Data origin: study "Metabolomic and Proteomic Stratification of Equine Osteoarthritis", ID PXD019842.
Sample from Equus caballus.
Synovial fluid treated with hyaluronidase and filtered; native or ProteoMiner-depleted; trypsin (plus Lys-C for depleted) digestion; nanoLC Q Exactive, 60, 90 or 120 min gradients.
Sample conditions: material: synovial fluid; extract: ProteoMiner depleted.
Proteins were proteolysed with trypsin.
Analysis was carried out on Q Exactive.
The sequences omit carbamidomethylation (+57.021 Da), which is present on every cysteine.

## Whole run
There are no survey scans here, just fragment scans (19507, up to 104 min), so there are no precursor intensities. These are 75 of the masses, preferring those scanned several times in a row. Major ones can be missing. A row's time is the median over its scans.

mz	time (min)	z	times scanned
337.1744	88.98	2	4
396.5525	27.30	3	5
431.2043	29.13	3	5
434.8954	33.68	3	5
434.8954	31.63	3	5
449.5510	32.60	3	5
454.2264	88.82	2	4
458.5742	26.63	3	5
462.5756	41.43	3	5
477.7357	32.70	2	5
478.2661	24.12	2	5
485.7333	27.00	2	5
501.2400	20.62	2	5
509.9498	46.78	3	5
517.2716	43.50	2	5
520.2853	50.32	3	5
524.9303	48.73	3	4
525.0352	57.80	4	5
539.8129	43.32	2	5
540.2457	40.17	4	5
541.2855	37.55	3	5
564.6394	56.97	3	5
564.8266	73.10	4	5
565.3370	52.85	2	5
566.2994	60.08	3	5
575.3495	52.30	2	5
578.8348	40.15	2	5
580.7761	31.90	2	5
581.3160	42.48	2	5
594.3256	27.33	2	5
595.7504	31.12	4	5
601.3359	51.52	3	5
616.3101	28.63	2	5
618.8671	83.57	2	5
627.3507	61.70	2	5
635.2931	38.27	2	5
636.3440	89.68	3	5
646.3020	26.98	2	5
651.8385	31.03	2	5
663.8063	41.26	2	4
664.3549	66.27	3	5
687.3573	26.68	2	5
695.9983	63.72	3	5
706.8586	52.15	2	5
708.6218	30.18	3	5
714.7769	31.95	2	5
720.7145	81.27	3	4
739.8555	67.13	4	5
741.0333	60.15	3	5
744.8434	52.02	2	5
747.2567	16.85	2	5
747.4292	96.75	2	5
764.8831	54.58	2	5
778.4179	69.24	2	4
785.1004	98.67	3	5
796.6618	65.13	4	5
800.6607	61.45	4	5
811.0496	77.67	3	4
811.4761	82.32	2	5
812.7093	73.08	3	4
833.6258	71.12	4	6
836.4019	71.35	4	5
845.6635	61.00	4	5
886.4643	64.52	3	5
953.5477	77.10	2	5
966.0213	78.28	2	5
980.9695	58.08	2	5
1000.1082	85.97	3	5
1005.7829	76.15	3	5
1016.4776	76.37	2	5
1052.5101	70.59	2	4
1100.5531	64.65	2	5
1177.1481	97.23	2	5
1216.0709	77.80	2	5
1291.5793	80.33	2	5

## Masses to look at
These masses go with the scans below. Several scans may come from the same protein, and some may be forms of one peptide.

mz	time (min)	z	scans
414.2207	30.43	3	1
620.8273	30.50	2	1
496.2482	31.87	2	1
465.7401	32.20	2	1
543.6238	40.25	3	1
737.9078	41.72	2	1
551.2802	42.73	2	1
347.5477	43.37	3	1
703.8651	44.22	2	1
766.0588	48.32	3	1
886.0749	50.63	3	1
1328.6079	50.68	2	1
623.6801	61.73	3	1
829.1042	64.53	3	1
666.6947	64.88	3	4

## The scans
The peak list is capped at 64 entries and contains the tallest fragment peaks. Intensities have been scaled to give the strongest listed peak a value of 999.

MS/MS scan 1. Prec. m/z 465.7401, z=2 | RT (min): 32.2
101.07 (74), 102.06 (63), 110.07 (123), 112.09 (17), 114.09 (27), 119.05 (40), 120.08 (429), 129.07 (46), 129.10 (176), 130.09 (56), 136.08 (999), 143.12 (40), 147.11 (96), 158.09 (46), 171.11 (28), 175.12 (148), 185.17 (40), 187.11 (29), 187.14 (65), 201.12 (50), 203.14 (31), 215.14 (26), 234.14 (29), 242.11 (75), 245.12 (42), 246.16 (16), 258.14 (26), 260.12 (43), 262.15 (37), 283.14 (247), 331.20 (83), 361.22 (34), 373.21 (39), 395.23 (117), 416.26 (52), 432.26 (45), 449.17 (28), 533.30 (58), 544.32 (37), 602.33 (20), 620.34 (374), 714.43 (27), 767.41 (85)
Potential peptides:
1. YFSTAVSR	0.99
Source protein: Ig-like domain-containing protein (A0A3Q2HJE2)
Interpreted peaks:
Imm-R-NH3	112.09
Imm-F	120.08
Imm-Y	136.08
internal AV-CO	143.12
y1-NH3	158.09
internal AV	171.11
y1	175.12
internal VS	187.11
internal STA-H2O	242.11
y2-NH3	245.12
internal AVS	258.14
internal STA	260.12
y2	262.15
a2	283.14
y3	361.22
y4	432.26
y5	533.30
y6-H2O	602.33
y6	620.34
y7	767.41

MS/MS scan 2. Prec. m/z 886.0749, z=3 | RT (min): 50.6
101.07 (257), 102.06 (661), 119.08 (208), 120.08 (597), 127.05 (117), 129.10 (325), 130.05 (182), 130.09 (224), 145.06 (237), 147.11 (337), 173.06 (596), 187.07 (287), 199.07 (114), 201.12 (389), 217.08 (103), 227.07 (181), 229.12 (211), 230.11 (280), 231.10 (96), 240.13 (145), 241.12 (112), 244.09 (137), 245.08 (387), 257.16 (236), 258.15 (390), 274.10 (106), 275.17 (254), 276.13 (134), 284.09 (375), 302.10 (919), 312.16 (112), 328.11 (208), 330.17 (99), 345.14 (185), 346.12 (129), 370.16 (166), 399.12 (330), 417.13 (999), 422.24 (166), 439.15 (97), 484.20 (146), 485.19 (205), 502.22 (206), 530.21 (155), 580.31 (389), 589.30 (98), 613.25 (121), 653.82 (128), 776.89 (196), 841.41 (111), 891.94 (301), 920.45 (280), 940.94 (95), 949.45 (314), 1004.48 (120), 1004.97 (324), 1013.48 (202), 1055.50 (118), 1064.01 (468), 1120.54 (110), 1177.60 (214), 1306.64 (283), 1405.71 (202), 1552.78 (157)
Potential peptides:
1. DGEDLTQDTEFVETRPAGDGTFQK	0.99
Source protein: Ig-like domain-containing protein (A0A3Q2HJE2)
Interpreted peaks:
Imm-Q	101.07
Imm-E	102.06
Imm-F	120.08
y1-H2O	129.10
y1-NH3	130.09
a2	145.06
y1	147.11
b2	173.06
internal GE	187.07
internal DT-H2O	199.07
internal DL-CO	201.12
internal DT	217.08
internal ED-H2O	227.07
internal DL	229.12
internal TQ	230.11
internal TE	231.10
internal QD	244.09
internal ED	245.08
y2-H2O	257.16
y2-NH3	258.15
a3	274.10
y2	275.17
internal FQ	276.13
b3-H2O	284.09
b3	302.10
internal DLT-H2O	312.16
internal DTE-H2O	328.11
internal DLT	330.17
internal TQD	345.14
internal DTE	346.12
b4-H2O	399.12
b4	417.13
y3	422.24
a5	502.22
b5	530.21
y5	580.31
y11++	589.30
b6-H2O	613.25
y12++	653.82
y14++	776.89
y15++	841.41
y16++	891.94
y9	920.45
y17-NH3++	940.94
y17++	949.45
y18-H2O++	1004.48
y18-NH3++	1004.97
y18++	1013.48
y19-NH3++	1055.50
y19++	1064.01
y20++	1120.54
y11	1177.60
y12	1306.64
y13	1405.71
y14	1552.78

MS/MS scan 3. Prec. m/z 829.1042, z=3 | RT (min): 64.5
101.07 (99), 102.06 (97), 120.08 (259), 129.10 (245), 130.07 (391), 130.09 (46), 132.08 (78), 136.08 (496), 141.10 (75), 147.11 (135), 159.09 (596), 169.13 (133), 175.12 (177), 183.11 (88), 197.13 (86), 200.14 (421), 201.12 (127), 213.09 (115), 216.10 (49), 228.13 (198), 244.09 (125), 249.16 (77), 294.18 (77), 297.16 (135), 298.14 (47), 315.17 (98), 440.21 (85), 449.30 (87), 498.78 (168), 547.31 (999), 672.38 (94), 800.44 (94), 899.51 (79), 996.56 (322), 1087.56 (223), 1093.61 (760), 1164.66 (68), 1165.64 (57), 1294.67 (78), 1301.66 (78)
Potential peptides:
1. NISINTVTYEWAPPVQNQALAR	0.90
Source protein: Testin (TES, Q2QLB2)
Interpreted peaks:
Imm-Q	101.07
Imm-E	102.06
Imm-Y	136.08
Imm-W	159.09
internal PV-CO	169.13
y1	175.12
internal IS-H2O	183.11
internal PV	197.13
a2	200.14
internal IS	201.12
internal NT	216.10
b2	228.13
internal PPV	294.18
b3-H2O	297.16
b3-NH3	298.14
b3	315.17
y9++	498.78
y10++	547.31
y6	672.38
y7	800.44
y8	899.51
y9	996.56
y10	1093.61
y11	1164.66

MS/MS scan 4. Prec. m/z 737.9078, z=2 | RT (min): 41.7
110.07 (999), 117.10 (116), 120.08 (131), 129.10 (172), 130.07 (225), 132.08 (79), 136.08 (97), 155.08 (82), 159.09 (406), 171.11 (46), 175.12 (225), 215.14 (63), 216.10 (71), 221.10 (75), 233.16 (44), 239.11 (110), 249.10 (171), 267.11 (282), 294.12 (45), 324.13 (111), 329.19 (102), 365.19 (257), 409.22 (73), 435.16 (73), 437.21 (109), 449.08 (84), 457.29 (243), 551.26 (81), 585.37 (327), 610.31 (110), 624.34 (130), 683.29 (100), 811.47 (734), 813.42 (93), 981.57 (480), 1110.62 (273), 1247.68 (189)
Potential peptides:
1. VQHEGLPEPVTLR	0.99
Source protein: Ig-like domain-containing protein (A0A3Q2HJE2)
Interpreted peaks:
Imm-H	110.07
internal GL	171.11
y1	175.12
internal TL	215.14
internal HE-CO	239.11
internal HE-H2O	249.10
internal HE	267.11
internal HEG	324.13
b3	365.19
b8-NH3++	437.21
b5	551.26
y5	585.37
y11++	624.34
y7	811.47
y9	981.57
y10	1110.62
y11	1247.68

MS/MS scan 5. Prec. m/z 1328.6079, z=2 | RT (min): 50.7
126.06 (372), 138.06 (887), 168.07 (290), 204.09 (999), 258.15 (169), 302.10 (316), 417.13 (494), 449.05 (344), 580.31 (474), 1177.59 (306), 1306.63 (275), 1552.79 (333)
The same neutral mass as scan 2, in a different charge state and at about the same time. Shared peaks include scan 2's b3, b4, y5, y11, y12 and y14.
Potential peptides:
1. DGEDLTQDTEFVETRPAGDGTFQK	0.90
Source protein: Ig-like domain-containing protein (A0A3Q2HJE2)
Interpreted peaks:
y2-NH3	258.15
b3	302.10
b4	417.13
y5	580.31
y11	1177.59
y12	1306.63
y14	1552.79

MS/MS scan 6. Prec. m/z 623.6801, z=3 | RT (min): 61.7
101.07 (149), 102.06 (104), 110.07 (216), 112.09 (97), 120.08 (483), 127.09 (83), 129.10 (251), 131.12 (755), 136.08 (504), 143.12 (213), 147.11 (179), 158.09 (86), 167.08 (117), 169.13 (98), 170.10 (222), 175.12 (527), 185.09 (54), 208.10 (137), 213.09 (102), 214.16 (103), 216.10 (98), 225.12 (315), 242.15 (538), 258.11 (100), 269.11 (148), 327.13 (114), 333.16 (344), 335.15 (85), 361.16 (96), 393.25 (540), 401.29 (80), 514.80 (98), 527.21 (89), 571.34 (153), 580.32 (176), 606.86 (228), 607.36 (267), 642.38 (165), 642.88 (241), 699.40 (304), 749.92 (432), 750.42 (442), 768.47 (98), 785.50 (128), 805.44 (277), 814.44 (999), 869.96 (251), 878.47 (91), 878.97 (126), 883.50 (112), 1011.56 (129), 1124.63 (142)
Potential peptides:
1. LQETNAALQDVRELLR	0.99
Source protein: Cartilage oligomeric matrix protein (COMP, F6U3D3)
Interpreted peaks:
Imm-Q	101.07
Imm-E	102.06
Imm-R-NH3	112.09
y1-NH3	158.09
y1	175.12
a2	214.16
internal TN	216.10
b2-NH3	225.12
b2	242.15
internal QE	258.11
y6++	393.25
y3	401.29
y8++	514.80
y9++	571.34
y10++	606.86
y10++ iso1	607.36
y11++	642.38
y11++ iso1	642.88
y12++	699.40
y13++	749.92
y13++ iso1	750.42
y6-NH3	768.47
y6	785.50
y14-H2O++	805.44
y14++	814.44
y15-NH3++	869.96
y15++	878.47
y15++ iso1	878.97
y7-NH3	883.50
y8-NH3	1011.56
y9-NH3	1124.63

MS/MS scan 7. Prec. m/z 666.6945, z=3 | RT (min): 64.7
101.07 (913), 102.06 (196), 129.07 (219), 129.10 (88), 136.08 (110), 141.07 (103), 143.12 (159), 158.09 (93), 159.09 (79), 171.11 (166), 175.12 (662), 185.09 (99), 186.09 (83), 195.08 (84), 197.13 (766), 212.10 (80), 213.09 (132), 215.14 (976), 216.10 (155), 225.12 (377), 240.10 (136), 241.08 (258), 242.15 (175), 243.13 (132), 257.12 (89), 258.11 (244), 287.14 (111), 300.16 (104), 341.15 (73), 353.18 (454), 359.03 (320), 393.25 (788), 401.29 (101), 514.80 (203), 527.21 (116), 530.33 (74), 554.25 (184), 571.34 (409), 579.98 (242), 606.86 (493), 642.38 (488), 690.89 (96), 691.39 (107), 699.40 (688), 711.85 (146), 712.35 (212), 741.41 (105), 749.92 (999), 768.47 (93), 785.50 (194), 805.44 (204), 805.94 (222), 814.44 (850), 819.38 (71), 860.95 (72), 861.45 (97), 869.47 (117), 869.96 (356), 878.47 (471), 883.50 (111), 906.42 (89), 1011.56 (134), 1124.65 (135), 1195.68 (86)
Compared with scan 6, the neutral mass is about 129.04 Da heavier. Shared peaks include that scan's y8++, y9++, y10++, y11++, y12++, y13++, y14++ and y15++.
Potential peptides:
1. ELQETNAALQDVRELLR	0.99
Source protein: Cartilage oligomeric matrix protein (COMP, F6U3D3)
Interpreted peaks:
Imm-Q	101.07
a1	102.06
y1-NH3	158.09
y1	175.12
internal NA	186.09
a2	215.14
internal TN	216.10
b2-H2O	225.12
internal QE-H2O	240.10
internal LQ	242.15
b2	243.13
internal NAA	257.12
internal QE	258.11
internal TNA	287.14
b3-H2O	353.18
y6++	393.25
y3	401.29
y8++	514.80
y4	530.33
y9++	571.34
y10++	606.86
y11++	642.38
y12-NH3++	690.89
y12-NH3++ iso1	691.39
y12++	699.40
y13-NH3++	741.41
y13++	749.92
y6-NH3	768.47
y6	785.50
y14-H2O++	805.44
y14-NH3++	805.94
y14++	814.44
y15-H2O++	869.47
y15-NH3++	869.96
y15++	878.47
y7-NH3	883.50
y8-NH3	1011.56
y9-NH3	1124.65
y10-NH3	1195.68

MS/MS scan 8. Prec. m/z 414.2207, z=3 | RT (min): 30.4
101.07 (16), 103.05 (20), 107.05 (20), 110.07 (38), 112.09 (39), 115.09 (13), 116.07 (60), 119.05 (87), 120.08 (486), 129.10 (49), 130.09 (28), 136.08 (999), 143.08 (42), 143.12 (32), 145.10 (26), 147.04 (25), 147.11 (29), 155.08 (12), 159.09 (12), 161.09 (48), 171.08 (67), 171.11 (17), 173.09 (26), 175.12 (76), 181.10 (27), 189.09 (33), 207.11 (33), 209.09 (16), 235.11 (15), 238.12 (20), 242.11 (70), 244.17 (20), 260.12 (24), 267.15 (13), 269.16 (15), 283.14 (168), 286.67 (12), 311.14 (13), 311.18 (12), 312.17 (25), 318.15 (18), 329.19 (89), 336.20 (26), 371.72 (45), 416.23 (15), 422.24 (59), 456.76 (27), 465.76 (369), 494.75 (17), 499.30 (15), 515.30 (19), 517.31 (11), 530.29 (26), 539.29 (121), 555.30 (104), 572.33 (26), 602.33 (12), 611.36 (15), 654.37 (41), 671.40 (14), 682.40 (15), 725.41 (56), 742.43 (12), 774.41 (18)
Against scan 1, this peptide measures about 310.17 Da heavier. Shared peaks include scan 1's y1. Shifted by that mass: scan 1's y2 to 572.33 (y5 here), y3 to 671.40 (y6 here), y4 to 742.43 (y7 here).
Potential peptides:
1. YFSTAVSRPGR	0.99
Source protein: Ig-like domain-containing protein (A0A3Q2HJE2)
Interpreted peaks:
Imm-R-NH3	112.09
Imm-F	120.08
Imm-Y	136.08
internal AV-CO	143.12
internal TA-CO	145.10
internal PG	155.08
internal ST-CO	161.09
internal ST-H2O	171.08
internal AV	171.11
internal TA	173.09
y1	175.12
internal ST	189.09
internal FS-CO	207.11
internal FS	235.11
internal STA-H2O	242.11
internal STA	260.12
a2	283.14
y5++	286.67
b2	311.14
y3-H2O	311.18
y3-NH3	312.17
y3	329.19
y6++	336.20
y7++	371.72
y8++	422.24
y9-H2O++	456.76
y9++	465.76
y10-H2O++	530.29
y10++	539.29
y5-NH3	555.30
y5	572.33
y6-NH3	654.37
y6	671.40
y7-NH3	725.41
y7	742.43

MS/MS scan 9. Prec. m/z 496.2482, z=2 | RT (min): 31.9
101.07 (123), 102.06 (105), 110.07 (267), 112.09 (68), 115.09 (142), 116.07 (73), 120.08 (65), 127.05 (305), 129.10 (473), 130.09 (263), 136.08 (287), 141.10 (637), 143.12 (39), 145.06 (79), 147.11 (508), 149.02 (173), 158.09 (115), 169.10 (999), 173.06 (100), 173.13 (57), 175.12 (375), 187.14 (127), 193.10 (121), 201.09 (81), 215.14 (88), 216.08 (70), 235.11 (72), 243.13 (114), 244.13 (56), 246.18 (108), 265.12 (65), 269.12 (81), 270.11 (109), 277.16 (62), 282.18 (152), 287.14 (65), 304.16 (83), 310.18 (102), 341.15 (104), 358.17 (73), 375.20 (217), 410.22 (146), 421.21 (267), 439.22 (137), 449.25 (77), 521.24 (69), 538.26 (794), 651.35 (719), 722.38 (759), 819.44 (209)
Potential peptides:
1. GDPAIYAER	0.99
Source protein: Testin (TES, Q2QLB2)
Interpreted peaks:
Imm-E	102.06
Imm-R-NH3	112.09
Imm-Y	136.08
internal PA-CO	141.10
a2	145.06
y1-NH3	158.09
internal PA	169.10
b2	173.06
y1	175.12
internal AE	201.09
internal YA	235.11
b3	270.11
internal IY	277.16
internal PAI	282.18
y2-NH3	287.14
y2	304.16
b4	341.15
y3-NH3	358.17
y3	375.20
y7++	410.22
y4-NH3	521.24
y4	538.26
y5	651.35
y6	722.38
y7	819.44

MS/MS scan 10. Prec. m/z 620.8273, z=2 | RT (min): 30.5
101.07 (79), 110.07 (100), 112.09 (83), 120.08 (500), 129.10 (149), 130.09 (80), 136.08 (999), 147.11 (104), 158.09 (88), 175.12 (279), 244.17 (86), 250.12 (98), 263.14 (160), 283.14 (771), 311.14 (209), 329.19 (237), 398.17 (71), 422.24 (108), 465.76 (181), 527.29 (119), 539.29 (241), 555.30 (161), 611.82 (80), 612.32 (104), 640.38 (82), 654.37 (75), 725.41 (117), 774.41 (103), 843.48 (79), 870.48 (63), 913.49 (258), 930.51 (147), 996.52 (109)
The same neutral mass as scan 8, in a different charge state and at about the same time. The peaks in common include scan 8's b2, y1, y3, y8++, y9++ and y10++.
Potential peptides:
1. YFSTAVSRPGR	0.99
Source protein: Ig-like domain-containing protein (A0A3Q2HJE2)
Interpreted peaks:
Imm-R-NH3	112.09
Imm-F	120.08
Imm-Y	136.08
y1-NH3	158.09
y1	175.12
a2	283.14
b2	311.14
y3	329.19
b3	398.17
y8++	422.24
y9++	465.76
y10++	539.29
y5-NH3	555.30
parent-H2O++	611.82
parent-H2O++ iso1	612.32
y6-NH3	654.37
y7-NH3	725.41
y8	843.48
y9-NH3	913.49
y9	930.51

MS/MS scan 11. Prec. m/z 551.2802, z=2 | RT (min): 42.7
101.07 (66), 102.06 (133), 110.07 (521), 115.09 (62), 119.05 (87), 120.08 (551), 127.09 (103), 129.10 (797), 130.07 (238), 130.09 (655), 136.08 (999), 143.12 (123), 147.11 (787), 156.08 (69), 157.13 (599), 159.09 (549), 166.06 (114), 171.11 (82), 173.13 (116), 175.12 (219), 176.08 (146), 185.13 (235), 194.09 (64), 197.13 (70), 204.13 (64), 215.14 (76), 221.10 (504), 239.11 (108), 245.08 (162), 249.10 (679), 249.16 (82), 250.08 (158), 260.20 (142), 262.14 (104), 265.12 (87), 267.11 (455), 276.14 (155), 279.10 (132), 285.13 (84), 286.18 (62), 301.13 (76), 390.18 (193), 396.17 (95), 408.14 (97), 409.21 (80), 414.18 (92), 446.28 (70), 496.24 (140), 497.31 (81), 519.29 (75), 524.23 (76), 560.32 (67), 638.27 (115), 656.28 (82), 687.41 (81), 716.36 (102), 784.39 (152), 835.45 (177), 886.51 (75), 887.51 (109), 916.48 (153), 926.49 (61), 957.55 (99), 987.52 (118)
Potential peptides:
1. EHFQNWLK	0.99
Source protein: Transgelin (TAGLN2, F6QXN5)
Interpreted peaks:
Imm-Q	101.07
a1	102.06
Imm-H	110.07
Imm-F	120.08
y1-H2O	129.10
y1-NH3	130.09
y1	147.11
Imm-W	159.09
a2	239.11
b2-H2O	249.10
y2	260.20
b2	267.11
internal FQ	276.14
internal HF	285.13
internal NW	301.13
internal FQN	390.18
b3-H2O	396.17
b3	414.18
y3	446.28
b4-H2O	524.23
y4	560.32
b5-H2O	638.27
b5	656.28
y6	835.45

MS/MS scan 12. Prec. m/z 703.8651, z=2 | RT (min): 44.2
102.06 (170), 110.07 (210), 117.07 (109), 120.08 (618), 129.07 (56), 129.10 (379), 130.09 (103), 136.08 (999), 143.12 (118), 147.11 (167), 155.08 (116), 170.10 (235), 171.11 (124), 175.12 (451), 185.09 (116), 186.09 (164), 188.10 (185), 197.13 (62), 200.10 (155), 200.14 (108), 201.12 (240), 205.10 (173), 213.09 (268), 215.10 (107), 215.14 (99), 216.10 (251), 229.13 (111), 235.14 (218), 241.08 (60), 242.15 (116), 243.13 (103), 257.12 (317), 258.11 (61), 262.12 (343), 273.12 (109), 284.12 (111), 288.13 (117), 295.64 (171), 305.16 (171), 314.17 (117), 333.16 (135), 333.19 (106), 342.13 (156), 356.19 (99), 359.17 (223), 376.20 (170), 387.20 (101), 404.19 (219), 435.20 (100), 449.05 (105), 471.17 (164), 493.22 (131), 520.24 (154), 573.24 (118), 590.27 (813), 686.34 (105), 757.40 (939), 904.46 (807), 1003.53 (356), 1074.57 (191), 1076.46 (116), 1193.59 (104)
Potential peptides:
1. FGGAAVFPSQAQAR	0.99
Source protein: Thymidine phosphorylase (TYMP, A0A9L0T2D6)
Interpreted peaks:
Imm-F	120.08
y1	175.12
internal GGA	186.09
internal GAA	200.10
b2	205.10
y2-NH3	229.13
internal AAV	242.15
internal GGAA	257.12
b3	262.12
a4	305.16
b4	333.16
a5	376.20
b5	404.19
y7	757.40
y8	904.46
y9	1003.53
y10	1074.57

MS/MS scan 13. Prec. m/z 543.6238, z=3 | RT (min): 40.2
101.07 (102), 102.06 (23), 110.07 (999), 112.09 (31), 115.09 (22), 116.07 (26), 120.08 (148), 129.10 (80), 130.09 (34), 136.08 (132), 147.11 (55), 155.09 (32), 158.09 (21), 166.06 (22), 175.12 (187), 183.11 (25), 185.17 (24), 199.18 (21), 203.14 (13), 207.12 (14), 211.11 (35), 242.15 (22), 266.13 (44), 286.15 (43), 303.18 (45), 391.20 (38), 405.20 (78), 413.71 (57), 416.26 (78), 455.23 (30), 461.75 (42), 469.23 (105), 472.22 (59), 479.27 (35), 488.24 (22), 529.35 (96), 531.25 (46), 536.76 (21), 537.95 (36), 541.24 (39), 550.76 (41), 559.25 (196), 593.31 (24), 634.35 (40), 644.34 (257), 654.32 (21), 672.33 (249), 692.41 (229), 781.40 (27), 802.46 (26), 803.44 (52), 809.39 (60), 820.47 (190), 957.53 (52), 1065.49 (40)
Potential peptides:
1. RDAESIHQYLLQR	0.99
Source protein: Aminopeptidase (NPEPPS, A0A5F5PJE0)
Interpreted peaks:
Imm-Q	101.07
Imm-E	102.06
Imm-H	110.07
Imm-R-NH3	112.09
Imm-Y	136.08
y1-NH3	158.09
y1	175.12
internal LQ	242.15
internal HQ	266.13
y2-NH3	286.15
y2	303.18
b7++	405.20
y3	416.26
b8++	469.23
b4	472.22
y7++	479.27
y4	529.35
a5	531.25
parent-NH3+++	537.95
b5-H2O	541.24
b9++	550.76
b5	559.25
a6	644.34
b6-H2O	654.32
b6	672.33
y5	692.41
a7	781.40
y6-NH3	803.44
b7	809.39
y6	820.47
y7	957.53

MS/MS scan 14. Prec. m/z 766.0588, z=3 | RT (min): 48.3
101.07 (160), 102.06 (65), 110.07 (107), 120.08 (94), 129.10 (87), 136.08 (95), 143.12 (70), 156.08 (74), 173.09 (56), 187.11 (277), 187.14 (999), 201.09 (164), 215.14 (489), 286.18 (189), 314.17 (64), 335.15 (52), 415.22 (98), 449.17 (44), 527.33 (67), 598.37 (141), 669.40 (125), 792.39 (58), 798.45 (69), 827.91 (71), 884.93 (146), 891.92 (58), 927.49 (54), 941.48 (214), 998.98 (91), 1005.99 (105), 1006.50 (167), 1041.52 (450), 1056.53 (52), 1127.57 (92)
Potential peptides:
1. TLAEINANRADAEEEAAARIPA	0.99
Source protein: Cytoplasmic dynein 1 intermediate chain 2 (DYNC1I2, F6WDD0)
Interpreted peaks:
Imm-E	102.06
internal AE-CO	173.09
y2	187.11
a2	187.14
internal AE	201.09
b2	215.14
b3	286.18
internal LAE	314.17
b4	415.22
y5	527.33
y6	598.37
y7	669.40
y15++	792.39
y8	798.45
y16++	827.91
y17++	884.93
y9	927.49
y18++	941.48
b19++	998.98
y19++	1005.99
y19++ iso1	1006.50
y20++	1041.52
y10	1056.53
y11	1127.57

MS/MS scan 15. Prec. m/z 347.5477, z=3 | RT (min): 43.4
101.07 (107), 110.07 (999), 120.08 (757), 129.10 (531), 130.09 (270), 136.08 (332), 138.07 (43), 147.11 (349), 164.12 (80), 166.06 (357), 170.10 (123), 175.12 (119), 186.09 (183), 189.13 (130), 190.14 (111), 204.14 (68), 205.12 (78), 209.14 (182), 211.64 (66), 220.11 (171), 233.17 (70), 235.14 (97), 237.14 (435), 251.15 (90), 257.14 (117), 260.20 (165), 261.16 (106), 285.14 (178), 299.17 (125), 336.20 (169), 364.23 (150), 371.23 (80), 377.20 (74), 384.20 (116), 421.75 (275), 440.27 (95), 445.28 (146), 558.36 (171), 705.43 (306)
Potential peptides:
1. VVHFLGQLK	0.99
Source protein: glycogenin glucosyltransferase (GYG1, A0A9L0SQX5)
Interpreted peaks:
Imm-Q	101.07
Imm-H	110.07
Imm-F	120.08
y1-H2O	129.10
y1-NH3	130.09
y1	147.11
internal GQ	186.09
internal VH-CO	209.14
internal FL-CO	233.17
internal VH	237.14
internal HF-CO	257.14
y2	260.20
internal FL	261.16
internal HF	285.14
internal LGQ	299.17
b3	336.20
y3-NH3	371.23
internal VHF	384.20
y7++	421.75
y4	445.28
y5	558.36
y6	705.43

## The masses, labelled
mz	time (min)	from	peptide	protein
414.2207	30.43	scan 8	YFSTAVSRPGR	Ig-like domain-containing protein (A0A3Q2HJE2)
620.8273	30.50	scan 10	YFSTAVSRPGR	Ig-like domain-containing protein (A0A3Q2HJE2)
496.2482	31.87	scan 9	GDPAIYAER	TES
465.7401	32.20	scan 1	YFSTAVSR	Ig-like domain-containing protein (A0A3Q2HJE2)
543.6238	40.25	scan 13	RDAESIHQYLLQR	NPEPPS
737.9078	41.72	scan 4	VQHEGLPEPVTLR	Ig-like domain-containing protein (A0A3Q2HJE2)
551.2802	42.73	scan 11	EHFQNWLK	TAGLN2
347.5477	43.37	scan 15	VVHFLGQLK	GYG1
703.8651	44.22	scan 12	FGGAAVFPSQAQAR	TYMP
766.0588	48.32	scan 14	TLAEINANRADAEEEAAARIPA	DYNC1I2
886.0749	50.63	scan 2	DGEDLTQDTEFVETRPAGDGTFQK	Ig-like domain-containing protein (A0A3Q2HJE2)
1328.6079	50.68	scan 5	DGEDLTQDTEFVETRPAGDGTFQK	Ig-like domain-containing protein (A0A3Q2HJE2)
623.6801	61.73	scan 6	LQETNAALQDVRELLR	COMP
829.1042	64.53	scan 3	NISINTVTYEWAPPVQNQALAR	TES
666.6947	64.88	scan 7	ELQETNAALQDVRELLR	COMP

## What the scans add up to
- Scans 1, 2, 4, 5, 8 and 10: 4 peptides of Ig-like domain-containing protein (A0A3Q2HJE2). These scans cover residues 31-41, 244-267 and 285-297 of its 354 residues.
- Scans 3 and 9: 2 peptides of Testin (TES, Q2QLB2). These scans cover residues 103-124 and 246-254 of its 421 residues.
- Scans 6 and 7: 2 peptides of Cartilage oligomeric matrix protein (COMP, F6U3D3). These scans cover residues 42-58 of its 761 residues.